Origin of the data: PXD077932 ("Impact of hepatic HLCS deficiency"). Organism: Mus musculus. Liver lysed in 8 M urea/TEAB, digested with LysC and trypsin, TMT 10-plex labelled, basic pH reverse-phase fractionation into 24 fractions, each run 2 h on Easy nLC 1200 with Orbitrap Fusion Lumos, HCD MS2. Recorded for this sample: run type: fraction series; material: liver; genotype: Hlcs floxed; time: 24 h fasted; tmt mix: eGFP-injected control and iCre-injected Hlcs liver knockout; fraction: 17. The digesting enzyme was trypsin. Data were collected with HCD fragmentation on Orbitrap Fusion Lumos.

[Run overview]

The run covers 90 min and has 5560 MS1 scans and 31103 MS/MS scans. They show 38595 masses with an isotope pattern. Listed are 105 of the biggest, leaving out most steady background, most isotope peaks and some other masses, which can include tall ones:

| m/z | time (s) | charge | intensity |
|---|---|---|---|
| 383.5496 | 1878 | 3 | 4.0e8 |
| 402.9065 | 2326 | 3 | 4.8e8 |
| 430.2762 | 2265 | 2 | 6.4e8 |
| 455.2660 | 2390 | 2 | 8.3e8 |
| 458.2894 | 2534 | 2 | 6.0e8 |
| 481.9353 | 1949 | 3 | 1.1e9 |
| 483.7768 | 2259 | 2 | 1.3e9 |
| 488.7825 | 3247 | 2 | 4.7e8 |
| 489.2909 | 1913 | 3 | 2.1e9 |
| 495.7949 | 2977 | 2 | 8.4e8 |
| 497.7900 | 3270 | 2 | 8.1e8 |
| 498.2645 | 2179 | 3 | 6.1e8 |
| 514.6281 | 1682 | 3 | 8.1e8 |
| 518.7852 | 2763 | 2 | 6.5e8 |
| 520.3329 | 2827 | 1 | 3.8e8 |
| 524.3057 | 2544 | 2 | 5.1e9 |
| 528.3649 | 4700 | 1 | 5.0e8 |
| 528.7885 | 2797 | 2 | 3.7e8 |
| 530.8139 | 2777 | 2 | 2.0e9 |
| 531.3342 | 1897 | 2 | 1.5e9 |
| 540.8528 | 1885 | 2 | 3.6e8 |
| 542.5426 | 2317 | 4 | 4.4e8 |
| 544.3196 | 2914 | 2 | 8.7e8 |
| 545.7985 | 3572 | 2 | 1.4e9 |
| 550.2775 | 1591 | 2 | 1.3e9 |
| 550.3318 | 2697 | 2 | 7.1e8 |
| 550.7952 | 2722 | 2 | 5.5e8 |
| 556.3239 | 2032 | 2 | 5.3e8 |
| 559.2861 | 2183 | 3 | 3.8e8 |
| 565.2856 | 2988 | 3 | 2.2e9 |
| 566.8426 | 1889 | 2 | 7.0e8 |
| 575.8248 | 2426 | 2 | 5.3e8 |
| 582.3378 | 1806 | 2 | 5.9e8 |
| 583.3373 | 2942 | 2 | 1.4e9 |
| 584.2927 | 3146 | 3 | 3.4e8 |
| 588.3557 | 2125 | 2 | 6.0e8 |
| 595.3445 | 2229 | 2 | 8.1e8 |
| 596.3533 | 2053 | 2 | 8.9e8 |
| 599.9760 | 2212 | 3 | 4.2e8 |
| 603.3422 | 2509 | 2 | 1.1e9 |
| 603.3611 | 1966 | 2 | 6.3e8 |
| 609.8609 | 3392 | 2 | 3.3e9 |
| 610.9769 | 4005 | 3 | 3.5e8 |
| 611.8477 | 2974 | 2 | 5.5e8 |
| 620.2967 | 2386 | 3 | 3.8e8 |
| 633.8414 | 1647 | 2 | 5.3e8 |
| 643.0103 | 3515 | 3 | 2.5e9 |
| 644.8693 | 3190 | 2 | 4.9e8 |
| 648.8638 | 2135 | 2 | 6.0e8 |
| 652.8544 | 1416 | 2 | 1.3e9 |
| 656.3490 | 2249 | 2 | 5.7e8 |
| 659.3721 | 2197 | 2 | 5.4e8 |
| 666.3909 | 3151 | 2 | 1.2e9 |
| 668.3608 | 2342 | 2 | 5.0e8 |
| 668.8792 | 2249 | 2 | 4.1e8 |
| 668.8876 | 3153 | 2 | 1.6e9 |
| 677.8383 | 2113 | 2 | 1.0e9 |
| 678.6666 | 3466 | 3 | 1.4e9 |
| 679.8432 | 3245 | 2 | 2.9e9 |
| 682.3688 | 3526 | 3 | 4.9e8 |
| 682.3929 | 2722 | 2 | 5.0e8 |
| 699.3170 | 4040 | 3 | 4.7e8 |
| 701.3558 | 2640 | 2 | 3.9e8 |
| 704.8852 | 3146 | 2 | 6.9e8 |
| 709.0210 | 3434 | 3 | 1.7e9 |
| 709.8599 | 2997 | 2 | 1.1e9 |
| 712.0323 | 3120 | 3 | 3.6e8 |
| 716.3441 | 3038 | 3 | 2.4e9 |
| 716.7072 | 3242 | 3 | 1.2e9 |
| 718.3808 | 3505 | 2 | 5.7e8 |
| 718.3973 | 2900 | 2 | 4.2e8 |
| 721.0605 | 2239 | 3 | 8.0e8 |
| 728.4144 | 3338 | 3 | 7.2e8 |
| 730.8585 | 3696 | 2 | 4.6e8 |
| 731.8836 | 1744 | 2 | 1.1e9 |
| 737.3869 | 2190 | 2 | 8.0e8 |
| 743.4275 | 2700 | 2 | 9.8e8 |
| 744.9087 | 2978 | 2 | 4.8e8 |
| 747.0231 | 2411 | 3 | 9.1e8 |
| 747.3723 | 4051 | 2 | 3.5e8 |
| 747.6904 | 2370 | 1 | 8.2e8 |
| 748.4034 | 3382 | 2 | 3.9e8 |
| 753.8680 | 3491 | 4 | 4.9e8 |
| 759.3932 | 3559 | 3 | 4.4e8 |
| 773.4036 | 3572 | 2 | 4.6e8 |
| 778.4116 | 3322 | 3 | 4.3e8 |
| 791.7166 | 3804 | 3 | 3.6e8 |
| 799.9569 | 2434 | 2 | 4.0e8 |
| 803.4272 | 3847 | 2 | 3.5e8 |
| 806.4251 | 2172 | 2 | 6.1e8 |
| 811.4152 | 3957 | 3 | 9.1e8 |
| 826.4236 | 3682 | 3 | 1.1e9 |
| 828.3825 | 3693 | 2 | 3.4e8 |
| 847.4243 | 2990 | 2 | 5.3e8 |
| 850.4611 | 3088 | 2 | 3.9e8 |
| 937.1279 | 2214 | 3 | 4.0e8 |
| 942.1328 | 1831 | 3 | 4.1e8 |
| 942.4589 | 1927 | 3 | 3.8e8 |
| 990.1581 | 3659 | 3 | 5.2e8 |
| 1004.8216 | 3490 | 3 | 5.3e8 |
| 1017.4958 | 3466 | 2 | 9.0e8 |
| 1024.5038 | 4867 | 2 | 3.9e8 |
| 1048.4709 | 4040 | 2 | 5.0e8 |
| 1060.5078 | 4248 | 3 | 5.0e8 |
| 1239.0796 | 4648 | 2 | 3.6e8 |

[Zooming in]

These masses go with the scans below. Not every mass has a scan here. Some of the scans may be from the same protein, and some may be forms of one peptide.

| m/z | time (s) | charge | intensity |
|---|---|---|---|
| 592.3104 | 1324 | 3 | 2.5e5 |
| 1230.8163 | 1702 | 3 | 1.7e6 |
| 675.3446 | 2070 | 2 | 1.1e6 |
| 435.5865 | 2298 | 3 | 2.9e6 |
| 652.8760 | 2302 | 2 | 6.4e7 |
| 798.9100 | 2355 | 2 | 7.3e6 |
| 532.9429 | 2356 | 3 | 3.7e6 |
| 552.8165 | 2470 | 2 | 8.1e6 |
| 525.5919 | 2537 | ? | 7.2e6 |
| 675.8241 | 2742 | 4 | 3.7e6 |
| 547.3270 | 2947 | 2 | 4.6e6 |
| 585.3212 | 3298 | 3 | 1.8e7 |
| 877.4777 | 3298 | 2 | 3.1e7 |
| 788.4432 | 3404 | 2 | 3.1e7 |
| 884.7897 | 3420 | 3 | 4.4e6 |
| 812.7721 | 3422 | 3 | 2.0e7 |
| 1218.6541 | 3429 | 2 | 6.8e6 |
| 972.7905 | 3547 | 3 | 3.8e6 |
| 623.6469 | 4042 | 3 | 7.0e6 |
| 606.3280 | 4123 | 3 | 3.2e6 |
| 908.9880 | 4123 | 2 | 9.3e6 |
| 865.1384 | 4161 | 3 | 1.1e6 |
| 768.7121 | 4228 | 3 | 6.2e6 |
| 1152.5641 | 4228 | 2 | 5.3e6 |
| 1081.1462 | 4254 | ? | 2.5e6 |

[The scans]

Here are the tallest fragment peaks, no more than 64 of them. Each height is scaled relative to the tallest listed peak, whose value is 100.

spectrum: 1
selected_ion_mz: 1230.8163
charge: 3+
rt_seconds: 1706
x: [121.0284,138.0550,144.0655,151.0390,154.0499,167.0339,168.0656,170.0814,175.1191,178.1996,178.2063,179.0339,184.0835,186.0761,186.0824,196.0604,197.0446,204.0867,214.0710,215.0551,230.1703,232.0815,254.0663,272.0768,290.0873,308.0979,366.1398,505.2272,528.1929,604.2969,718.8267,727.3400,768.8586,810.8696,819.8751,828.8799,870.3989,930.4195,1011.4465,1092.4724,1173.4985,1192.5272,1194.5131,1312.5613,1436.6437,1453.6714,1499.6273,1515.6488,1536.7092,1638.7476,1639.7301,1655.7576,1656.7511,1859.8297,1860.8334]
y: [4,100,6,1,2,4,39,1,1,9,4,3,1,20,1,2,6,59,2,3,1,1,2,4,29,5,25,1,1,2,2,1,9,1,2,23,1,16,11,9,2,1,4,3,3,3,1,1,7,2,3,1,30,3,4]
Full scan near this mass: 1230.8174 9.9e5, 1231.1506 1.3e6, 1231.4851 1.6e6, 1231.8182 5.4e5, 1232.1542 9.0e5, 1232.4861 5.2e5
Best hit: (+229.16)-DC(+57.02)VSC(+57.02)QN(+2236.76)VSR
ID confidence: 90%
Runners-up: -
Peak assignments:
- oxonium HexNAc fragment, 138.0550
- oxonium HexNAc fragment, 144.0655
- oxonium HexNAc-2H2O, 168.0656
- y1, 175.1191
- oxonium HexNAc-H2O, 186.0761
- oxonium HexNAc, 204.0867
- cleaved tag, 230.1703
- oxonium NeuGc-H2O, 290.0873
- oxonium NeuGc, 308.0979
- oxonium HexHexNAc, 366.1398
- b2, 505.2272
- oxonium Hex2HexNAc, 528.1929
- b3, 604.2969
- Y0^2, 727.3400
- Y1^2, 828.8799
- Y2^2, 930.4195
- Y3^2, 1011.4465
- y9-NH3, 1092.4724
- Y5^2, 1173.4985
- b8, 1192.5272
- Y0, 1453.6714
- Y1, 1656.7511
- Y2, 1859.8297
- Y2 iso1, 1860.8334

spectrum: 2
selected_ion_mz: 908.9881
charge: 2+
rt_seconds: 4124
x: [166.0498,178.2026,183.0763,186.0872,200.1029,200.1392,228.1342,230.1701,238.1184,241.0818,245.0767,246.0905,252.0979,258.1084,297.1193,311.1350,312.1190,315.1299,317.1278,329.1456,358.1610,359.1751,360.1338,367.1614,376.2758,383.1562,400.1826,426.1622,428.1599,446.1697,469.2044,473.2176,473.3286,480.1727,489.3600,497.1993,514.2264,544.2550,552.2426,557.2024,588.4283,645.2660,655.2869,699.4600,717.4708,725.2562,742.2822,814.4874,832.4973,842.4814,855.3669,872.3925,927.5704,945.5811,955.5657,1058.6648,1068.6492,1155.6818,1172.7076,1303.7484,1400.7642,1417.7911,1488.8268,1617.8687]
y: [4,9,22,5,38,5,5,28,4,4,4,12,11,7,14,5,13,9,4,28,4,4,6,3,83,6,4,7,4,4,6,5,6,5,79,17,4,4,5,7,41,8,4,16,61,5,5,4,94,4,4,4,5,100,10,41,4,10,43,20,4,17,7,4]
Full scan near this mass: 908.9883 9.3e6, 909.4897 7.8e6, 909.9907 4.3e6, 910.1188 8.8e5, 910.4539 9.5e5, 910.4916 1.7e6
Best hit: AQEANMNLLDEVLK(+229.16)
ID confidence: 99%
Runners-up: -
Peak assignments:
- b2-NH3, 183.0763
- internal AN, 186.0872
- b2, 200.1029
- internal NL-CO, 200.1392
- internal NL, 228.1342
- cleaved tag, 230.1701
- internal DE, 245.0767
- internal NM, 246.0905
- internal QE, 258.1084
- internal EAN-H2O, 297.1193
- b3-H2O, 311.1350
- b3-NH3, 312.1190
- internal EAN, 315.1299
- internal ANM, 317.1278
- b3, 329.1456
- internal LDE, 358.1610
- internal MNL, 359.1751
- internal NMN, 360.1338
- y1, 376.2758
- b4-NH3, 383.1562
- b4, 400.1826
- internal EANM, 446.1697
- internal NMNL, 473.2176
- y2, 489.3600
- b5-NH3, 497.1993
- b5, 514.2264
- y3, 588.4283
- b6, 645.2660
- y4-H2O, 699.4600
- y4, 717.4708
- b7-NH3, 742.2822
- y5-H2O, 814.4874
- y5, 832.4973
- b8-NH3, 855.3669
- b8, 872.3925
- y6-H2O, 927.5704
- y6, 945.5811
- y7, 1058.6648
- y8-NH3, 1155.6818
- y8, 1172.7076
- y9, 1303.7484
- y10-NH3, 1400.7642
- y10, 1417.7911
- y11, 1488.8268
- y12, 1617.8687

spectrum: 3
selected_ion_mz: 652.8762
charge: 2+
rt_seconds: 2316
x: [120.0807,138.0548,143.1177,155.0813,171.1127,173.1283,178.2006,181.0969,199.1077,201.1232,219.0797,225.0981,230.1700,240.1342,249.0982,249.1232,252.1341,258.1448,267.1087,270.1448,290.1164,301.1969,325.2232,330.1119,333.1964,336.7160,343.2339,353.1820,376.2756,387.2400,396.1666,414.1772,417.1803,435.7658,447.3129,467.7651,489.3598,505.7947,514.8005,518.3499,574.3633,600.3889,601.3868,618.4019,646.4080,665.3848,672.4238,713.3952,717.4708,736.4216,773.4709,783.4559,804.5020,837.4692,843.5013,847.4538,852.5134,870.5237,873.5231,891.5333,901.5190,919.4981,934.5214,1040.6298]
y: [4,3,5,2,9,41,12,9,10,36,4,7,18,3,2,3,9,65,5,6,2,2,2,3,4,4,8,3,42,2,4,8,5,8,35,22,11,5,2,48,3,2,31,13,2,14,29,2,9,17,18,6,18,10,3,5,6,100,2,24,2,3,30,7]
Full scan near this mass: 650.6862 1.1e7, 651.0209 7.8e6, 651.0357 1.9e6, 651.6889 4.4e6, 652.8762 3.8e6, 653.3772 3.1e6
Best hit: TVGLPTAM(+15.99)AAK(+229.16)
ID confidence: 99%
Runners-up: -
Peak assignments:
- internal GL-CO, 143.1177
- internal GL, 171.1127
- a2, 173.1283
- internal PT-H2O, 181.0969
- internal PT, 199.1077
- b2, 201.1232
- internal AM(+15.99), 219.0797
- cleaved tag, 230.1700
- b3-H2O, 240.1342
- internal PTA-H2O, 252.1341
- b3, 258.1448
- internal PTA, 270.1448
- internal AM(+15.99)A, 290.1164
- y1, 376.2756
- internal PTAM(+15.99), 417.1803
- y7-CH4SO^2, 435.7658
- y2, 447.3129
- y7^2, 467.7651
- y3, 518.3499
- y4-CH4SO, 601.3868
- y4, 665.3848
- y5-CH4SO, 672.4238
- y5, 736.4216
- y6-CH4SO, 773.4709
- y6, 837.4692
- y7-CH4SO, 870.5237
- y7, 934.5214
- y9-CH4SO, 1040.6298

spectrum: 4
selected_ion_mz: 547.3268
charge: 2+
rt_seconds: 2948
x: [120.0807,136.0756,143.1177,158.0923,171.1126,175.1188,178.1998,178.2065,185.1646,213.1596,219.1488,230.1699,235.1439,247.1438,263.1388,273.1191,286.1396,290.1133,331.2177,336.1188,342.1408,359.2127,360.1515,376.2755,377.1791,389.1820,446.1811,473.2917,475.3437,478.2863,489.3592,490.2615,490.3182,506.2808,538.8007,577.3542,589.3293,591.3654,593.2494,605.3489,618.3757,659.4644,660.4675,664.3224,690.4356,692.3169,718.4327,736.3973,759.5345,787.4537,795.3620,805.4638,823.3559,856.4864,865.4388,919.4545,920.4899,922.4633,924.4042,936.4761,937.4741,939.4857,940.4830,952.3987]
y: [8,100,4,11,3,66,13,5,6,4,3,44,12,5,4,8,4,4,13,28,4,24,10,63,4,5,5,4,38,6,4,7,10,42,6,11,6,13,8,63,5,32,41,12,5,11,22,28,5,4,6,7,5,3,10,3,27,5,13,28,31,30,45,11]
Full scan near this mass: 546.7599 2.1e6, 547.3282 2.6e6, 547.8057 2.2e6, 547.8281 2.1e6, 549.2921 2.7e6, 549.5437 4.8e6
Best hit: GDYVLAVK(+229.16)
ID confidence: 95%
Runners-up: -
Peak assignments:
- imm(Y), 136.0756
- cleaved tag, 230.1699
- b3, 336.1188
- y1, 376.2755
- y2, 475.3437
- y4, 659.4644

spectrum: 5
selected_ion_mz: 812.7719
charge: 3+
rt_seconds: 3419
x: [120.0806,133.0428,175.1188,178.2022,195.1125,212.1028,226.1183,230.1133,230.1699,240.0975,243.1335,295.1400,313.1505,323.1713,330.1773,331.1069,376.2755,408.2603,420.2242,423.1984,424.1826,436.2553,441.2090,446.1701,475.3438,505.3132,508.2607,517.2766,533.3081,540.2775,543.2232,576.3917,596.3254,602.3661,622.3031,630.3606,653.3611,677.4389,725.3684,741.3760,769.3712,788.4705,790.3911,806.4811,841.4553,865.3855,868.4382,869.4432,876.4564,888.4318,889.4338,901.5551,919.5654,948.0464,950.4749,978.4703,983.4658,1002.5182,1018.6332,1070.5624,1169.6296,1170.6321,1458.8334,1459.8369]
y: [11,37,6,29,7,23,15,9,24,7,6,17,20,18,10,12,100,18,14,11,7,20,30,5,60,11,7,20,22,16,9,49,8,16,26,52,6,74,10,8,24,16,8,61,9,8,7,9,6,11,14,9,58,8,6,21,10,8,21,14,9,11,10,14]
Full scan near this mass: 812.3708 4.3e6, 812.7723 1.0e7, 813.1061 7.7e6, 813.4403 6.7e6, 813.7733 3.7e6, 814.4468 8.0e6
Best hit: TSC(+57.02)PPPPQIPNTQVIETTVK(+229.16)
ID confidence: 99%
Runners-up: -
Peak assignments:
- imm(C(cam)), 133.0428
- internal PP, 195.1125
- internal PN, 212.1028
- internal PQ, 226.1183
- internal TQ, 230.1133
- cleaved tag, 230.1699
- internal IE, 243.1335
- internal PNT-H2O, 295.1400
- internal PNT, 313.1505
- internal PPQ, 323.1713
- b3-H2O, 331.1069
- y1, 376.2755
- internal PPPQ, 420.2242
- internal PPQI, 436.2553
- internal PNTQ, 441.2090
- b4, 446.1701
- y2, 475.3438
- internal PPPPQ, 517.2766
- internal PPPQI, 533.3081
- internal PNTQV, 540.2775
- b5, 543.2232
- y3, 576.3917
- internal PPPPQI, 630.3606
- internal PNTQVI, 653.3611
- y4, 677.4389
- y5-H2O, 788.4705
- y5, 806.4811
- b8, 865.3855
- y6-H2O, 901.5551
- y6, 919.5654
- a9, 950.4749
- b9, 978.4703
- y7, 1018.6332
- y11, 1458.8334
- y11 iso1, 1459.8369

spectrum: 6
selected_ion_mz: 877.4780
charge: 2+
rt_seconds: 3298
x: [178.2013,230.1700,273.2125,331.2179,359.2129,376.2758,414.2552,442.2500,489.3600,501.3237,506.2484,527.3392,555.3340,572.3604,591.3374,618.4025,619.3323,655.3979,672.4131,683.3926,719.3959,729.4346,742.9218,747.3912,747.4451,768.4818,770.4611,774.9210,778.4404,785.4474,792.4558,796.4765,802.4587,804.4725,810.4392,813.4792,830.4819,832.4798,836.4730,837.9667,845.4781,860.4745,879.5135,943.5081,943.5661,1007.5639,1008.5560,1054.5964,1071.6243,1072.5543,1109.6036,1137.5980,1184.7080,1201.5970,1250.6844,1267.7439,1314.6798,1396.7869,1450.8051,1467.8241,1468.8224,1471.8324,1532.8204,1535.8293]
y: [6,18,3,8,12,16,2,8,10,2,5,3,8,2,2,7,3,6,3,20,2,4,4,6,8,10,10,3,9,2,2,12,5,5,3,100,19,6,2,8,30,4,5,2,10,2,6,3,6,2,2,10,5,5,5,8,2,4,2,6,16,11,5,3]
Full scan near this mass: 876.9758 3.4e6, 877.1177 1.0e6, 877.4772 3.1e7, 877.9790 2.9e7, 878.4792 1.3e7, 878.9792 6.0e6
Best hit: (+229.16)-EM(+15.99)LQIM(+15.99)EEIK(+229.16)
ID confidence: 99%
Runners-up: -
Peak assignments:
- cleaved tag, 230.1700
- a1, 331.2179
- b1, 359.2129
- y1, 376.2758
- b2-CH4SO, 442.2500
- y2, 489.3600
- b2, 506.2484
- b3-CH4SO, 555.3340
- a3, 591.3374
- y3, 618.4025
- b3, 619.3323
- b4-CH4SO, 683.3926
- a4, 719.3959
- y4-H2O, 729.4346
- b4, 747.3912
- y4, 747.4451
- b5-CH4SO, 796.4765
- y5-CH4SO, 830.4819
- a5, 832.4798
- prec-CH4SO^2, 845.4781
- b5, 860.4745
- b6-CH4SO, 943.5081
- y6-CH4SO, 943.5661
- y6, 1007.5639
- y7-CH4SO, 1071.6243
- b7-CH4SO, 1072.5543
- y8-CH4SO, 1184.7080
- b8-CH4SO, 1201.5970
- b9-CH4SO, 1314.6798

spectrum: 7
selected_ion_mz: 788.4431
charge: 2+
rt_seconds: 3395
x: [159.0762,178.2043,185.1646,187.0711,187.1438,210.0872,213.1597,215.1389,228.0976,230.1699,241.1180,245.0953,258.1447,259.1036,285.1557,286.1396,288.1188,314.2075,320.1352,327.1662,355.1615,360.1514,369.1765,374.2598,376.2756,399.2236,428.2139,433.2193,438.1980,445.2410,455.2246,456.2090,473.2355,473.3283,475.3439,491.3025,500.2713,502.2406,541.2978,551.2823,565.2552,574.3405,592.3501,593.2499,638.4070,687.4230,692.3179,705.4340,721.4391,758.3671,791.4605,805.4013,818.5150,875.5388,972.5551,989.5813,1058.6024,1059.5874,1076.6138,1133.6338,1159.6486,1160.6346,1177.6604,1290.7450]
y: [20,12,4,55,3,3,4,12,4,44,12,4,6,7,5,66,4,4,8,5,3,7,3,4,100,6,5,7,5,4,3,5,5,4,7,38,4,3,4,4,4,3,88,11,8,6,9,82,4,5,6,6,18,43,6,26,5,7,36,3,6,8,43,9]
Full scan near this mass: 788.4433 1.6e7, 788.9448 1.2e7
Best hit: DAVITSNGLLTDK(+229.16)
ID confidence: 99%
Runners-up: -
Peak assignments:
- a2, 159.0762
- internal VI-CO, 185.1646
- b2, 187.0711
- internal IT-CO, 187.1438
- internal VI, 213.1597
- internal IT, 215.1389
- cleaved tag, 230.1699
- a3, 258.1447
- internal SNG, 259.1036
- internal NGL, 285.1557
- b3, 286.1396
- internal VIT, 314.2075
- internal TSNG, 360.1514
- y1, 376.2756
- b4, 399.2236
- y2, 491.3025
- b5, 500.2713
- y3-H2O, 574.3405
- y3, 592.3501
- y4-H2O, 687.4230
- y4, 705.4340
- b8, 758.3671
- y5, 818.5150
- y6, 875.5388
- y7-NH3, 972.5551
- y7, 989.5813
- y8-H2O, 1058.6024
- y8-NH3, 1059.5874
- y8, 1076.6138
- y9-H2O, 1159.6486
- y9-NH3, 1160.6346
- y9, 1177.6604
- y10, 1290.7450

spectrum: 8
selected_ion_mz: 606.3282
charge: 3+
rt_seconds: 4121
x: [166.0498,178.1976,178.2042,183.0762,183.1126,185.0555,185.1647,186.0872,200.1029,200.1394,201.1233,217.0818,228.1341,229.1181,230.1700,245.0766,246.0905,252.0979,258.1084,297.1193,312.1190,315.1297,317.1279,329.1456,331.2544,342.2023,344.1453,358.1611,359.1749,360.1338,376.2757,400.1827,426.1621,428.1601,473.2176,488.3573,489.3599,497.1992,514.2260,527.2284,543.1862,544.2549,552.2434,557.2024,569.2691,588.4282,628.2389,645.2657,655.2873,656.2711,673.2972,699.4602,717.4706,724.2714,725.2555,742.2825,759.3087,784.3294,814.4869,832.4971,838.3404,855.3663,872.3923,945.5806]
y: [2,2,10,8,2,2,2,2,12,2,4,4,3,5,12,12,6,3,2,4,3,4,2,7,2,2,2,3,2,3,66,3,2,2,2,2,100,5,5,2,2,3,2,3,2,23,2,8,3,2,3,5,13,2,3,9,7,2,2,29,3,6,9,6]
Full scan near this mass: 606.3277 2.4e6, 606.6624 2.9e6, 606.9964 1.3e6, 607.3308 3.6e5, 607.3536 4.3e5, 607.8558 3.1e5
Same neutral mass as scan 2, at another charge and at about the same time. The peaks in common include that scan's b6, b8, y1, y2, y3, y4, y5 and y6.
Best hit: AQEANMNLLDEVLK(+229.16)
ID confidence: 99%
Runners-up: -
Peak assignments:
- b2-NH3, 183.0762
- internal AN, 186.0872
- b2, 200.1029
- internal NL-CO, 200.1394
- internal LD-CO, 201.1233
- internal DE-CO, 217.0818
- internal NL, 228.1341
- internal LD, 229.1181
- cleaved tag, 230.1700
- internal DE, 245.0766
- internal NM, 246.0905
- internal QE, 258.1084
- internal EAN-H2O, 297.1193
- b3-NH3, 312.1190
- internal EAN, 315.1297
- internal ANM, 317.1279
- b3, 329.1456
- internal LLD, 342.2023
- internal DEV, 344.1453
- internal LDE, 358.1611
- internal MNL, 359.1749
- internal NMN, 360.1338
- y1, 376.2757
- b4, 400.1827
- internal NMNL, 473.2176
- y2, 489.3599
- b5-NH3, 497.1992
- b5, 514.2260
- y3, 588.4282
- b6-NH3, 628.2389
- b6, 645.2657
- y4-H2O, 699.4602
- y4, 717.4706
- b7-NH3, 742.2825
- b7, 759.3087
- y5-H2O, 814.4869
- y5, 832.4971
- b8-NH3, 855.3663
- b8, 872.3923
- y6, 945.5806

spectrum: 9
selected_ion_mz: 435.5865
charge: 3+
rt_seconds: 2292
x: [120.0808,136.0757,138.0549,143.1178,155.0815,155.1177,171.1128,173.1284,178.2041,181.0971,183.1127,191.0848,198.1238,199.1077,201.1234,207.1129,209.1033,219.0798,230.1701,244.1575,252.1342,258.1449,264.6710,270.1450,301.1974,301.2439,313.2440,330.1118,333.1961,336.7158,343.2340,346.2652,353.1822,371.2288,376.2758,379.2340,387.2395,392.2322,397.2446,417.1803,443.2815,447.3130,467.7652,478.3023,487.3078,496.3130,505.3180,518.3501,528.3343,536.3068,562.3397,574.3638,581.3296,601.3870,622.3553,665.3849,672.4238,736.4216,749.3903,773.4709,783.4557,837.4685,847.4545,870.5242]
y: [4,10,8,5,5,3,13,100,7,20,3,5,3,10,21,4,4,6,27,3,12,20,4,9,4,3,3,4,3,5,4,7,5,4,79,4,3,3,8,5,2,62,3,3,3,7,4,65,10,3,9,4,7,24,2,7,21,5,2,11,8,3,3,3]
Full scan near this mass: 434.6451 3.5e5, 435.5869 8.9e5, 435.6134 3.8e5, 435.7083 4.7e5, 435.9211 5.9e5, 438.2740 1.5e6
The same neutral mass as scan 3, in a different charge state and at about the same time. The peaks in common include that scan's b3, y1, y2, y3, y4, y5, y6 and y7^2.
Best hit: TVGLPTAM(+15.99)AAK(+229.16)
ID confidence: 99%
Runners-up: -
Peak assignments:
- internal GL-CO, 143.1178
- internal GL, 171.1128
- a2, 173.1284
- internal PT-H2O, 181.0971
- b2-H2O, 183.1127
- internal AM(+15.99)-CO, 191.0848
- internal PT, 199.1077
- b2, 201.1234
- internal AM(+15.99), 219.0798
- cleaved tag, 230.1701
- internal PTA-H2O, 252.1342
- b3, 258.1449
- internal PTA, 270.1450
- y4-CH4SO^2, 301.1974
- y4^2, 333.1961
- a4, 343.2340
- b4, 371.2288
- y1, 376.2758
- internal PTAM(+15.99), 417.1803
- y2, 447.3130
- y7^2, 467.7652
- y3, 518.3501
- y4-CH4SO, 601.3870
- b7-H2O, 622.3553
- y4, 665.3849
- y5-CH4SO, 672.4238
- y5, 736.4216
- y6-CH4SO, 773.4709
- y6, 837.4685
- y7-CH4SO, 870.5242

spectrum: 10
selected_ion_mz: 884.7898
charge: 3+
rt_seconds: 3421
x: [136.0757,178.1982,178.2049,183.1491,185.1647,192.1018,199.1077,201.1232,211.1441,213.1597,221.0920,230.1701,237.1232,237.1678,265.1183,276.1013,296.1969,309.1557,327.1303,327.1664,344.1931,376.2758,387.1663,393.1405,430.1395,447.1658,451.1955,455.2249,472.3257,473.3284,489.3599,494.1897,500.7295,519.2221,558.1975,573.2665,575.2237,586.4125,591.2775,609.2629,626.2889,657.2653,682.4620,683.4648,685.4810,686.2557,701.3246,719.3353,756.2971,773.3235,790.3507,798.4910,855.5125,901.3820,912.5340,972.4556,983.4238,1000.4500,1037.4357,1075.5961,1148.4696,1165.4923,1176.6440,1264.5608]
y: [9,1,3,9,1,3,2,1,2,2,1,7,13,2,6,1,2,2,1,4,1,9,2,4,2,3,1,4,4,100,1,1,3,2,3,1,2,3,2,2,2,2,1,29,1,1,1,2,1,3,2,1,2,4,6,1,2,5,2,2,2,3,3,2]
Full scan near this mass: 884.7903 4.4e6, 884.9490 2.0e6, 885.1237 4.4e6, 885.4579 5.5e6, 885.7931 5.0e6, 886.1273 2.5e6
Best hit: YTPTQQGNM(+15.99)QVLVTYGGDPIPK(+229.16)
ID confidence: 99%
Runners-up: -
Peak assignments:
- imm(Y), 136.0757
- internal PI-CO, 183.1491
- internal VL-CO, 185.1647
- internal TP, 199.1077
- internal VT, 201.1232
- internal PI, 211.1441
- internal VL, 213.1597
- internal YG, 221.0920
- cleaved tag, 230.1701
- a2, 237.1232
- y2^2, 237.1678
- b2, 265.1183
- internal M(+15.99)Q, 276.1013
- internal PTQ-H2O, 309.1557
- internal GGDP, 327.1303
- internal PTQ, 327.1664
- y1, 376.2758
- internal YGGD, 393.1405
- internal QGNM(+15.99), 447.1658
- internal PTQQ, 455.2249
- y2, 473.3284
- b5-H2O, 573.2665
- y3, 586.4125
- b5, 591.2775
- internal PTQQGN, 626.2889
- y4, 683.4648
- b6-H2O, 701.3246
- b6, 719.3353
- y5, 798.4910
- y6, 855.5125
- y7, 912.5340
- b9, 1037.4357
- y8, 1075.5961
- b10-NH3, 1148.4696
- b10, 1165.4923
- y9, 1176.6440
- b11, 1264.5608

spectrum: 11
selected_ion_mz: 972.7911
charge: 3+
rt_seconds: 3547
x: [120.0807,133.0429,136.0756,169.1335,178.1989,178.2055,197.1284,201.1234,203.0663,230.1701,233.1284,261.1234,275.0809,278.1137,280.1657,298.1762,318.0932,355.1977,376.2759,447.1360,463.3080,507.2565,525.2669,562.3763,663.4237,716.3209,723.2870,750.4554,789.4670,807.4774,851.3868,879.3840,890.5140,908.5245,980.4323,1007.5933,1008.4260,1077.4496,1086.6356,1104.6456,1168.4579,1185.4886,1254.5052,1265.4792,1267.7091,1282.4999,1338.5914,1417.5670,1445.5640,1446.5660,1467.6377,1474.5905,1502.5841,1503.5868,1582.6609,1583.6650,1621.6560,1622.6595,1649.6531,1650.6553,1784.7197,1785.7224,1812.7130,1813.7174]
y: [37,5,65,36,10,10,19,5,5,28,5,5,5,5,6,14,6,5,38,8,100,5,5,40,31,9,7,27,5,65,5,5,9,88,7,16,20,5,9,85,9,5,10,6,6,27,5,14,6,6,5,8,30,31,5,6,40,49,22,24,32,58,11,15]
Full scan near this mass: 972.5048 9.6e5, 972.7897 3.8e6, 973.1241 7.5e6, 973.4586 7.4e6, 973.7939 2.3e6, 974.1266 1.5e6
Best hit: SDDEIRYEC(+57.02)NYGFYPVTGSTVSK(+229.16)
ID confidence: 99%
Runners-up: -
Peak assignments:
- imm(F), 120.0807
- imm(C(cam)), 133.0429
- imm(Y), 136.0756
- internal PV-CO, 169.1335
- internal PV, 197.1284
- internal VT, 201.1234
- b2, 203.0663
- cleaved tag, 230.1701
- internal YP-CO, 233.1284
- internal YP, 261.1234
- internal C(+57.02)N, 275.0809
- internal NY, 278.1137
- internal PVT-H2O, 280.1657
- internal PVT, 298.1762
- b3, 318.0932
- internal PVTG, 355.1977
- y1, 376.2759
- b4, 447.1360
- y2, 463.3080
- internal FYPV, 507.2565
- y3, 562.3763
- y4, 663.4237
- b6, 716.3209
- b11^2, 723.2870
- y5, 750.4554
- y6-H2O, 789.4670
- y6, 807.4774
- a7, 851.3868
- b7, 879.3840
- y7-H2O, 890.5140
- y7, 908.5245
- a8, 980.4323
- y8, 1007.5933
- b8, 1008.4260
- y9-H2O, 1086.6356
- y9, 1104.6456
- b9, 1168.4579
- a10, 1254.5052
- b10-NH3, 1265.4792
- y10, 1267.7091
- b10, 1282.4999
- a11, 1417.5670
- b11, 1445.5640
- b11 iso1, 1446.5660
- a12, 1474.5905
- b12, 1502.5841
- b12 iso1, 1503.5868
- a13, 1621.6560
- a13 iso1, 1622.6595
- b13, 1649.6531
- b13 iso1, 1650.6553
- a14, 1784.7197
- a14 iso1, 1785.7224
- b14, 1812.7130
- b14 iso1, 1813.7174

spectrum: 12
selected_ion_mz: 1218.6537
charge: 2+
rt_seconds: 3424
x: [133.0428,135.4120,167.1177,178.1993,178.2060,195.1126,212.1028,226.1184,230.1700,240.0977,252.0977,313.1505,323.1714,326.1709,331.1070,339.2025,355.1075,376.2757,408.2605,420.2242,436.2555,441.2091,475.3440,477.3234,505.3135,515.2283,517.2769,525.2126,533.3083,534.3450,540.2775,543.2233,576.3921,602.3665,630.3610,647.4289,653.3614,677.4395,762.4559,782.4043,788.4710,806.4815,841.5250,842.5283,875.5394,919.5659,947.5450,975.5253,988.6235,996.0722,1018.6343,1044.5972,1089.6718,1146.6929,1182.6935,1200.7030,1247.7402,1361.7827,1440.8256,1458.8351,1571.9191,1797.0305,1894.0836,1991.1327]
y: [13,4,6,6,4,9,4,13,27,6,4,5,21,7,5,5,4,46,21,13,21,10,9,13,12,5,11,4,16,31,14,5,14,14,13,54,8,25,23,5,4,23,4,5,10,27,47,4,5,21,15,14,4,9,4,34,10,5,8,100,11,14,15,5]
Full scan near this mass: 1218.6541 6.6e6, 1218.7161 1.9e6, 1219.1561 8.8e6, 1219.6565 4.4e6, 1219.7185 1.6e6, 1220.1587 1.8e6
The same neutral mass as scan 5, in a different charge state and at about the same time. Shared peaks include that scan's y1, y2, y3, y4, y5, y6, y7 and y11.
Best hit: TSC(+57.02)PPPPQIPNTQVIETTVK(+229.16)
ID confidence: 99%
Runners-up: -
Peak assignments:
- imm(C(cam)), 133.0428
- internal PP-CO, 167.1177
- internal PP, 195.1126
- internal PN, 212.1028
- internal PQ, 226.1184
- cleaved tag, 230.1700
- internal PNT, 313.1505
- internal PPQ, 323.1714
- b3-H2O, 331.1070
- internal PQI, 339.2025
- y1, 376.2757
- internal PPPQ, 420.2242
- internal PPQI, 436.2555
- internal PNTQ, 441.2091
- y2, 475.3440
- a5, 515.2283
- internal PPPPQ, 517.2769
- b5-H2O, 525.2126
- internal PPPQI, 533.3083
- internal PNTQV, 540.2775
- b5, 543.2233
- y3, 576.3921
- internal PPPPQI, 630.3610
- internal PNTQVI, 653.3614
- y4, 677.4395
- y5-H2O, 788.4710
- y5, 806.4815
- y6, 919.5659
- y15^2, 947.5450
- y16^2, 996.0722
- y7, 1018.6343
- y17^2, 1044.5972
- y8, 1146.6929
- y9, 1247.7402
- y10, 1361.7827
- y11-H2O, 1440.8256
- y11, 1458.8351
- y12, 1571.9191
- y14, 1797.0305
- y15, 1894.0836
- y16, 1991.1327

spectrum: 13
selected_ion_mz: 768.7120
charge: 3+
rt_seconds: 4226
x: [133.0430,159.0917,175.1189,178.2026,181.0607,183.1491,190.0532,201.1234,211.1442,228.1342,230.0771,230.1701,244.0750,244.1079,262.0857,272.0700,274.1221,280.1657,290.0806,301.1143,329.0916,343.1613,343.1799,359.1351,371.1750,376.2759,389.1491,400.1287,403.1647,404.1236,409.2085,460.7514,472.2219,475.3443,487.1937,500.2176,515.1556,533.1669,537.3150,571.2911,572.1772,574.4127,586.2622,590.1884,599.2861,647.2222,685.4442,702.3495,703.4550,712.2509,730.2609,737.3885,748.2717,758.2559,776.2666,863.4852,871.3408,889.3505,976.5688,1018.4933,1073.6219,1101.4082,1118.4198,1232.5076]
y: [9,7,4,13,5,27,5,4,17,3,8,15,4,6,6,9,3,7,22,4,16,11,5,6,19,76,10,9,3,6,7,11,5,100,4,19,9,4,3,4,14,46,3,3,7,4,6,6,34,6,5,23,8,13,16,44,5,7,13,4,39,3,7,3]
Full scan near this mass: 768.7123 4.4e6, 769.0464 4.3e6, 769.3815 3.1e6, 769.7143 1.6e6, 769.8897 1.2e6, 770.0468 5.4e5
Best hit: EC(+57.02)GADGWINDIPLC(+57.02)EVVK(+229.16)
ID confidence: 99%
Runners-up: -
Peak assignments:
- imm(C(cam)), 133.0430
- imm(W), 159.0917
- internal IP-CO, 183.1491
- internal IP, 211.1442
- internal IN, 228.1342
- internal ND, 230.0771
- cleaved tag, 230.1701
- internal GW, 244.1079
- a2, 262.0857
- b2-H2O, 272.0700
- internal LC(+57.02), 274.1221
- b2, 290.0806
- internal GADG, 301.1143
- b3-H2O, 329.0916
- internal IND, 343.1613
- internal DGW, 359.1351
- internal PLC(+57.02), 371.1750
- y1, 376.2759
- internal C(+57.02)EV, 389.1491
- b4-H2O, 400.1287
- internal LC(+57.02)E, 403.1647
- internal C(+57.02)GAD, 404.1236
- internal DGWI, 472.2219
- y2, 475.3443
- internal PLC(+57.02)E, 500.2176
- b5-H2O, 515.1556
- b5, 533.1669
- y7^2, 537.3150
- b6-H2O, 572.1772
- y3, 574.4127
- b6, 590.1884
- internal PLC(+57.02)EV, 599.2861
- y4-H2O, 685.4442
- y4, 703.4550
- a7, 748.2717
- b7-H2O, 758.2559
- b7, 776.2666
- y5, 863.4852
- b8-H2O, 871.3408
- b8, 889.3505
- y6, 976.5688
- y7, 1073.6219
- b10, 1118.4198

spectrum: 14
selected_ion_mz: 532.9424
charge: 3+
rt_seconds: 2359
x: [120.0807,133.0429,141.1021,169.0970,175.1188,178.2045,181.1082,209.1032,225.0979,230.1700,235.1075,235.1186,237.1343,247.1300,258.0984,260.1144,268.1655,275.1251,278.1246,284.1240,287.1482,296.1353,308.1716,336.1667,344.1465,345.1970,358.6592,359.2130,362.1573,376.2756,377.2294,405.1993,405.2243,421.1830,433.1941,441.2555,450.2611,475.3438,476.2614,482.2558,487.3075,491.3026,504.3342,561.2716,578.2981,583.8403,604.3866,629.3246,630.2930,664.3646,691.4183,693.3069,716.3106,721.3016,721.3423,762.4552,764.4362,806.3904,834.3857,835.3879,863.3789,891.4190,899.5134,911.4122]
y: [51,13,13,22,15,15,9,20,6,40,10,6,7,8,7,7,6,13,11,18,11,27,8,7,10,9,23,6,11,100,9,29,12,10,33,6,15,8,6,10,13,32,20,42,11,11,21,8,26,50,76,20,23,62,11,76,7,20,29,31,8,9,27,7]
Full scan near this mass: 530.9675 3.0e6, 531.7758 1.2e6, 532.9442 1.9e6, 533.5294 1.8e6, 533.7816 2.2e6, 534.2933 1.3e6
Best hit: (+229.16)-ESDC(+57.02)LVC(+57.02)QK(+229.16)
ID confidence: 99%
Runners-up: -
Peak assignments:
- imm(C(cam)), 133.0429
- cleaved tag, 230.1700
- b1, 359.2130
- y1, 376.2756
- y2-NH3, 487.3075
- y2, 504.3342
- b3, 561.2716
- y3, 664.3646
- a4, 693.3069
- b4, 721.3016
- a5, 806.3904
- b5, 834.3857

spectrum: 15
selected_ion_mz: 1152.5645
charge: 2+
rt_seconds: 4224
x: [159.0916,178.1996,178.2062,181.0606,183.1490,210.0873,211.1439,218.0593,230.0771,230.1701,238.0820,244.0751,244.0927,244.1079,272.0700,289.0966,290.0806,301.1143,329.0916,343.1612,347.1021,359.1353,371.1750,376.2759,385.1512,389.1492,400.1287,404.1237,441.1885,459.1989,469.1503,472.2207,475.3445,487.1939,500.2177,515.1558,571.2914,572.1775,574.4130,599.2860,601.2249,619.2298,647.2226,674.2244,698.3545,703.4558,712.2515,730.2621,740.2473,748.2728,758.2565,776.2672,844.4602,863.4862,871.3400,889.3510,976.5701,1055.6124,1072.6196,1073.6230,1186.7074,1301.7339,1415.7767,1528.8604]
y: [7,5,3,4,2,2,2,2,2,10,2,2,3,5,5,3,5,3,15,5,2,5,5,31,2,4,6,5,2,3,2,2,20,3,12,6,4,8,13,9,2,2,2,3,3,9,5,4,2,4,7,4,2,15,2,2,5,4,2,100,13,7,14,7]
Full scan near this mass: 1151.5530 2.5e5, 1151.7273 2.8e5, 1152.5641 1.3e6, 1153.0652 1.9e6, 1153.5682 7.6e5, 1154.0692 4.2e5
The same neutral mass as scan 13, at another charge and at about the same time. Shared peaks include scan 13's b8, y1, y2, y3, y4, y5, y6 and y7.
Best hit: EC(+57.02)GADGWINDIPLC(+57.02)EVVK(+229.16)
ID confidence: 99%
Runners-up: -
Peak assignments:
- imm(W), 159.0916
- internal IP-CO, 183.1490
- internal IP, 211.1439
- internal C(+57.02)G, 218.0593
- internal ND, 230.0771
- cleaved tag, 230.1701
- internal GAD, 244.0927
- internal GW, 244.1079
- b2-H2O, 272.0700
- internal C(+57.02)GA, 289.0966
- b2, 290.0806
- internal GADG, 301.1143
- b3-H2O, 329.0916
- internal IND, 343.1612
- b3, 347.1021
- internal DGW, 359.1353
- internal PLC(+57.02), 371.1750
- y1, 376.2759
- internal C(+57.02)EV, 389.1492
- b4-H2O, 400.1287
- internal C(+57.02)GAD, 404.1237
- internal DGWI, 472.2207
- y2, 475.3445
- internal PLC(+57.02)E, 500.2177
- b5-H2O, 515.1558
- b6-H2O, 572.1775
- y3, 574.4130
- internal PLC(+57.02)EV, 599.2860
- internal PLC(+57.02)EVV, 698.3545
- y4, 703.4558
- a7, 748.2728
- b7-H2O, 758.2565
- b7, 776.2672
- y5, 863.4862
- b8-H2O, 871.3400
- b8, 889.3510
- y6, 976.5701
- y7-H2O, 1055.6124
- y7, 1073.6230
- y8, 1186.7074
- y9, 1301.7339
- y10, 1415.7767
- y11, 1528.8604

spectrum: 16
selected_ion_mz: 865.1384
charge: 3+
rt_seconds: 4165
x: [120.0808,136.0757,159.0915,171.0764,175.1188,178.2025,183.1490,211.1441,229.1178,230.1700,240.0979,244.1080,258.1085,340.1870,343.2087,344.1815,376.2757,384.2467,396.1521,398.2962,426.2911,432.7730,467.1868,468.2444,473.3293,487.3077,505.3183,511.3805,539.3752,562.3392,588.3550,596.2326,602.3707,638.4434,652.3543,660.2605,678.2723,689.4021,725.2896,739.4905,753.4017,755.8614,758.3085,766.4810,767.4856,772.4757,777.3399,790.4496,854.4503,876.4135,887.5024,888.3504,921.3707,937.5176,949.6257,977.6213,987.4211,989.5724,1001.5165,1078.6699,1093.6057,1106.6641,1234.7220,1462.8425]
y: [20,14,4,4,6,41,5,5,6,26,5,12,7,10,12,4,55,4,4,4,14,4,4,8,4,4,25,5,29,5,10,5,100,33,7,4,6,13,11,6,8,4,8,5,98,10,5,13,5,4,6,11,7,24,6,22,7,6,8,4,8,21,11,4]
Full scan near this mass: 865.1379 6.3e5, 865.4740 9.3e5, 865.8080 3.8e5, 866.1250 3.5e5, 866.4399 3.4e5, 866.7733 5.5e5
Best hit: (+229.16)-PVIVEPLEQLDDEDGLPEK(+229.16)
ID confidence: 99%
Runners-up: -
Peak assignments:
- internal PL-CO, 183.1490
- internal PL, 211.1441
- internal VE, 229.1178
- cleaved tag, 230.1700
- internal EQ-H2O, 240.0979
- internal EQ, 258.1085
- internal EPL, 340.1870
- y1, 376.2757
- a2, 398.2962
- b2, 426.2911
- internal PLEQ, 468.2444
- y2-H2O, 487.3077
- y2, 505.3183
- a3, 511.3805
- b3, 539.3752
- y3, 602.3707
- b4, 638.4434
- a5, 739.4905
- b5, 767.4856
- y5, 772.4757
- y6, 887.5024
- a7, 949.6257
- b7, 977.6213
- a8, 1078.6699
- b8, 1106.6641
- b9, 1234.7220
- b11, 1462.8425

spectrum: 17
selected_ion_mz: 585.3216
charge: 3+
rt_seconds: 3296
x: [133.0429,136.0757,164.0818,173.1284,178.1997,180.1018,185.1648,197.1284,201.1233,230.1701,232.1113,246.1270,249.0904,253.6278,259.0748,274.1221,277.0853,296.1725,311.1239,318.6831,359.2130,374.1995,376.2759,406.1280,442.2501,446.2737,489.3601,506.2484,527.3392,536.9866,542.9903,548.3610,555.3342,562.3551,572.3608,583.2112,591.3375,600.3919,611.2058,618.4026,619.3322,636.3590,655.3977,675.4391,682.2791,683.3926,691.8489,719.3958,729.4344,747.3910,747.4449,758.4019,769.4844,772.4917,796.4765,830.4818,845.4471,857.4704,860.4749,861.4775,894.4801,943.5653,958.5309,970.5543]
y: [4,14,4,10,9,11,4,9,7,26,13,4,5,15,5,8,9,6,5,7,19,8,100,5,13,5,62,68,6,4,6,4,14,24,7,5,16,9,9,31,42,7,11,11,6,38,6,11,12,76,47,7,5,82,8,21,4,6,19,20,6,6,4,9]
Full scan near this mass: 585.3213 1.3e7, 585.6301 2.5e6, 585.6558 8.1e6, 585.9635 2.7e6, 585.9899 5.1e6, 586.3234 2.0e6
Same neutral mass as scan 6, in a different charge state and at about the same time. Shared peaks include scan 6's b2, b3, b4, b5, y1, y2, y3 and y4.
Best hit: (+229.16)-EM(+15.99)LQIM(+15.99)EEIK(+229.16)
ID confidence: 99%
Runners-up: -
Peak assignments:
- cleaved tag, 230.1701
- internal M(+15.99)E-CO, 249.0904
- internal M(+15.99)E-H2O, 259.0748
- internal M(+15.99)E, 277.0853
- b1, 359.2130
- y1, 376.2759
- internal M(+15.99)EE, 406.1280
- b2-CH4SO, 442.2501
- y2, 489.3601
- b2, 506.2484
- b3-CH4SO, 555.3342
- a3, 591.3375
- y3-H2O, 600.3919
- y3, 618.4026
- b3, 619.3322
- b4-CH4SO, 683.3926
- a4, 719.3958
- y4-H2O, 729.4344
- b4, 747.3910
- y4, 747.4449
- b5-CH4SO, 796.4765
- y5-CH4SO, 830.4818
- b5, 860.4749
- b5 iso1, 861.4775
- y5, 894.4801
- y6-CH4SO, 943.5653

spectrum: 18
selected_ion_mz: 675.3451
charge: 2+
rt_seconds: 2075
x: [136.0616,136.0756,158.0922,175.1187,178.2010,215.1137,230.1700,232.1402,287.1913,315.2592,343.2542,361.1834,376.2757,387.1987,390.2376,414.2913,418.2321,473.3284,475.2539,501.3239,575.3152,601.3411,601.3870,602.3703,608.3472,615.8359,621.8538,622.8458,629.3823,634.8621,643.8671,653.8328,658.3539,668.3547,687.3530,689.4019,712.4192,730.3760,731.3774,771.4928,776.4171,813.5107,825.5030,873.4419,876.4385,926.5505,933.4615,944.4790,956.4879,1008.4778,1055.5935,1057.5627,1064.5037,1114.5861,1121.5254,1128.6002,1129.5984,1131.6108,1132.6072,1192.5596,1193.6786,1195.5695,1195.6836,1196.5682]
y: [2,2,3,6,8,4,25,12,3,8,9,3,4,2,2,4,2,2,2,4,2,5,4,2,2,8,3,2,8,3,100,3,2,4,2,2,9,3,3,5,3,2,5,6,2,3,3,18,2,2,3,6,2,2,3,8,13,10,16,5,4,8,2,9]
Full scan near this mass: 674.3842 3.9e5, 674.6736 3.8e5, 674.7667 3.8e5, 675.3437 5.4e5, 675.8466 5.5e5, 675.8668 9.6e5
Best hit: (+229.16)-GMGPGTPAGYGR
ID confidence: 90%
Runners-up: -
Peak assignments:
- imm(Y), 136.0756
- y1-NH3, 158.0922
- y1, 175.1187
- y2-NH3, 215.1137
- cleaved tag, 230.1700
- y2, 232.1402
- b1, 287.1913
- y7^2, 361.1834
- a2, 390.2376
- b2, 418.2321
- b3, 475.2539
- b6, 730.3760
Likely interfering peptide: (+229.16)-IASQM(+15.99)ITEGR [z=2] - b2 414.2913, b3 501.3239, y5 575.3152, b4 629.3823, b5 776.4171, y9 1008.4778

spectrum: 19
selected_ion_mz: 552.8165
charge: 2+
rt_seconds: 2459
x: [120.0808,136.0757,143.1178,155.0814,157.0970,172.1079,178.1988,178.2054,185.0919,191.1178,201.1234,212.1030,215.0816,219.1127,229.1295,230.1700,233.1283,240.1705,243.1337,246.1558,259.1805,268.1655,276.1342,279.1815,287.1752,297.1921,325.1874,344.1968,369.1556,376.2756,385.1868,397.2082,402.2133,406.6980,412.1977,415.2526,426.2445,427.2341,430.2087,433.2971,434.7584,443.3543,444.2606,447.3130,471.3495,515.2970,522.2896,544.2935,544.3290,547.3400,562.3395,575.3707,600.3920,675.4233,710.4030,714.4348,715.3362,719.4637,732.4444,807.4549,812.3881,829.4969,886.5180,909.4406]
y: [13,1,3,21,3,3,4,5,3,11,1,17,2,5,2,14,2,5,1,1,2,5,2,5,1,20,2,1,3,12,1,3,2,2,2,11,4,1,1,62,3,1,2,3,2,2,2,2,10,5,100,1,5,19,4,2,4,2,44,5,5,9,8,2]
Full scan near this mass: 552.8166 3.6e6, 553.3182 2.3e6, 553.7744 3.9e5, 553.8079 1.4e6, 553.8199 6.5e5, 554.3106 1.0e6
Best hit: AFGPGIEGK(+229.16)
ID confidence: 99%
Runners-up: -
Peak assignments:
- imm(F), 120.0808
- internal GP, 155.0814
- a2, 191.1178
- internal GPG, 212.1030
- b2, 219.1127
- cleaved tag, 230.1700
- internal IE, 243.1337
- internal PGI, 268.1655
- b3, 276.1342
- internal GPGI, 325.1874
- y1, 376.2756
- internal PGIE, 397.2082
- a5, 402.2133
- b5-H2O, 412.1977
- y6^2, 415.2526
- b5, 430.2087
- y2, 433.2971
- y7-H2O^2, 434.7584
- y3-H2O, 544.3290
- y3, 562.3395
- y4, 675.4233
- y5-H2O, 714.4348
- y5, 732.4444
- y6, 829.4969
- y7, 886.5180

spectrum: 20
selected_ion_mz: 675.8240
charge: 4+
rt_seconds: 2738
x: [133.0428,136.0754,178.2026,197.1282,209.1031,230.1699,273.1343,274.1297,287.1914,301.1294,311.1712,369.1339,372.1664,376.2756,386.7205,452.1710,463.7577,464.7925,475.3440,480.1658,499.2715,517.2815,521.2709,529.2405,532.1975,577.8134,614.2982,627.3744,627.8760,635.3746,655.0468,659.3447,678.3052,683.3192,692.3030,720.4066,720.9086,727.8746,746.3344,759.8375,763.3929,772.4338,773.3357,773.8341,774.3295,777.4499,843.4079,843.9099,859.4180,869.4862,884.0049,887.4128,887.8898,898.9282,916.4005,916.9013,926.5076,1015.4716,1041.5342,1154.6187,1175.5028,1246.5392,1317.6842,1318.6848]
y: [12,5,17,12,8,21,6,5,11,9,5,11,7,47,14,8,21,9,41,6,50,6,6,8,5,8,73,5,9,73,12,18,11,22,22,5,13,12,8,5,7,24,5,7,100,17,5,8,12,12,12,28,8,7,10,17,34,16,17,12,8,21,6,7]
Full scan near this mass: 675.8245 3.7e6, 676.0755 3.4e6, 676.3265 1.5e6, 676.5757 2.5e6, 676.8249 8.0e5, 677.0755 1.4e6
Best hit: (+229.16)-GPDN(+0.98)C(+57.02)IQC(+57.02)AHYIDGPHC(+57.02)VK(+229.16)
ID confidence: 99%
Runners-up: -
Peak assignments:
- imm(C(cam)), 133.0428
- imm(Y), 136.0754
- internal AH, 209.1031
- cleaved tag, 230.1699
- internal HY-CO, 273.1343
- b1, 287.1914
- internal HY, 301.1294
- internal C(+57.02)AH, 369.1339
- internal AHY, 372.1664
- y1, 376.2756
- y4^2, 386.7205
- internal GPHC(+57.02), 452.1710
- y6^2, 463.7577
- y2, 475.3440
- b3, 499.2715
- y7^2, 521.2709
- internal HYID, 529.2405
- internal C(+57.02)AHY, 532.1975
- y8^2, 577.8134
- b4, 614.2982
- y3, 635.3746
- y9^2, 659.3447
- b10^2, 692.3030
- y10^2, 727.8746
- a5, 746.3344
- y11^2, 763.3929
- y4, 772.4338
- b11^2, 773.8341
- b5, 774.3295
- y12^2, 843.4079
- y12^2 iso1, 843.9099
- a6, 859.4180
- y5, 869.4862
- b6, 887.4128
- b13^2, 887.8898
- y13-NH3^2, 898.9282
- b14^2, 916.4005
- b14^2 iso1, 916.9013
- y6, 926.5076
- b7, 1015.4716
- y7, 1041.5342
- y8, 1154.6187
- b8, 1175.5028
- b9, 1246.5392
- y9, 1317.6842
- y9 iso1, 1318.6848

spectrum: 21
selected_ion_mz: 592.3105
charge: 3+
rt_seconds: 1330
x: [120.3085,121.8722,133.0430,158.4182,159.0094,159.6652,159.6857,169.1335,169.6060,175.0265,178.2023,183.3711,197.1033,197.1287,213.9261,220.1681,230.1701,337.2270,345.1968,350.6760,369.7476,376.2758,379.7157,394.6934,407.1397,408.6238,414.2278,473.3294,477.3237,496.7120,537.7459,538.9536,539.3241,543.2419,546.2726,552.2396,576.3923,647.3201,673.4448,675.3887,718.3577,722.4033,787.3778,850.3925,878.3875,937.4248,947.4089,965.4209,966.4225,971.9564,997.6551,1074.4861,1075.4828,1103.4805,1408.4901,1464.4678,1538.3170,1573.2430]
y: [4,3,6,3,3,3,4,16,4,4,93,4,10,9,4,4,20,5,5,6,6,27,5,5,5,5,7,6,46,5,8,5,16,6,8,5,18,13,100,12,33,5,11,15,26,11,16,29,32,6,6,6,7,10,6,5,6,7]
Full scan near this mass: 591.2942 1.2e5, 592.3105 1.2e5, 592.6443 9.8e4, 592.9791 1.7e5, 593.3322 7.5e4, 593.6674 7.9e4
Best hit: (+229.16)-DNSTAC(+57.02)SHPVTK(+229.16)
ID confidence: 99%
Runners-up: -
Peak assignments:
- imm(C(cam)), 133.0430
- internal PV-CO, 169.1335
- internal PV, 197.1287
- cleaved tag, 230.1701
- y4^2, 337.2270
- b1, 345.1968
- y1, 376.2758
- y2, 477.3237
- b3, 546.2726
- y3, 576.3923
- b4, 647.3201
- y4, 673.4448
- b5, 718.3577
- a6, 850.3925
- b6, 878.3875
- a7, 937.4248
- b7-H2O, 947.4089
- b7, 965.4209
- b7 iso1, 966.4225

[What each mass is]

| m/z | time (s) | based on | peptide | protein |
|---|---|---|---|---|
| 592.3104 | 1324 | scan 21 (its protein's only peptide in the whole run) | (+229.16)-DNSTAC(+57.02)SHPVTK(+229.16) | Zc3h7a (rests on one peptide) |
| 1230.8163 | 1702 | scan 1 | (+229.16)-DC(+57.02)VSC(+57.02)QN(+2236.76)VSR | Egfr |
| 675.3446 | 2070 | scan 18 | (+229.16)-GMGPGTPAGYGR | Sfpq |
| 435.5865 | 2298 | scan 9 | TVGLPTAM(+15.99)AAK(+229.16) | Aass |
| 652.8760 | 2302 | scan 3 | TVGLPTAM(+15.99)AAK(+229.16) | Aass |
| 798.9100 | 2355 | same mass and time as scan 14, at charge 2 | (+229.16)-ESDC(+57.02)LVC(+57.02)QK(+229.16) | Egfr |
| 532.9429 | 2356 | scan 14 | (+229.16)-ESDC(+57.02)LVC(+57.02)QK(+229.16) | Egfr |
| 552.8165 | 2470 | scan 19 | AFGPGIEGK(+229.16) | Flnb |
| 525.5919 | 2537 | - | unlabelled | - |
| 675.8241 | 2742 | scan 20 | (+229.16)-GPDN(+0.98)C(+57.02)IQC(+57.02)AHYIDGPHC(+57.02)VK(+229.16) | Egfr |
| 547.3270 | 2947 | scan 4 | GDYVLAVK(+229.16) | Flnb |
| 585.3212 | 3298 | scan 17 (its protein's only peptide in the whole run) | (+229.16)-EM(+15.99)LQIM(+15.99)EEIK(+229.16) | Agxt (rests on one peptide) |
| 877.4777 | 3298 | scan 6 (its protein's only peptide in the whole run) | (+229.16)-EM(+15.99)LQIM(+15.99)EEIK(+229.16) | Agxt (rests on one peptide) |
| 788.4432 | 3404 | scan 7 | DAVITSNGLLTDK(+229.16) | Aass |
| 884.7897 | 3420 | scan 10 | YTPTQQGNM(+15.99)QVLVTYGGDPIPK(+229.16) | Flnb |
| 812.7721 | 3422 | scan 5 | TSC(+57.02)PPPPQIPNTQVIETTVK(+229.16) | Cfh |
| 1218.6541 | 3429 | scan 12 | TSC(+57.02)PPPPQIPNTQVIETTVK(+229.16) | Cfh |
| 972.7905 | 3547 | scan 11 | SDDEIRYEC(+57.02)NYGFYPVTGSTVSK(+229.16) | Cfh |
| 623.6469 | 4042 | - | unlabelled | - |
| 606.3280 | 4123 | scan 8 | AQEANMNLLDEVLK(+229.16) | Aass |
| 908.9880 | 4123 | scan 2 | AQEANMNLLDEVLK(+229.16) | Aass |
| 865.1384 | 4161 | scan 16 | (+229.16)-PVIVEPLEQLDDEDGLPEK(+229.16) | Sfpq |
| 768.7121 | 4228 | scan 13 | EC(+57.02)GADGWINDIPLC(+57.02)EVVK(+229.16) | Cfh |
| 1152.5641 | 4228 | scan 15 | EC(+57.02)GADGWINDIPLC(+57.02)EVVK(+229.16) | Cfh |
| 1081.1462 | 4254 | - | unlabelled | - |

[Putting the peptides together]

- Scans 1, 14 and 20: 3 peptides of Epidermal growth factor receptor (Egfr, Q01279). These scans cover residues 245-253, 522-531 and 575-593 of its 1210 residues.
- Scans 2, 3, 7, 8 and 9: 3 peptides of Alpha-aminoadipic semialdehyde synthase, mitochondrial (Aass, Q99K67). These scans cover residues 115-128, 446-458 and 873-883 of its 926 residues.
- Scans 4, 10 and 19: 3 peptides of Filamin-B (Flnb, Q80X90). These scans cover residues 910-931, 1233-1241 and 2579-2586 of its 2602 residues.
- Scans 5, 11, 12, 13 and 15: 3 peptides of Complement factor H (Cfh, P06909). These scans cover residues 128-145, 286-308 and 806-825 of its 1234 residues.
- Scans 16 and 18: 2 peptides of Splicing factor, proline- and glutamine-rich (Sfpq, Q8VIJ6). These scans cover residues 436-454 and 674-685 of its 699 residues.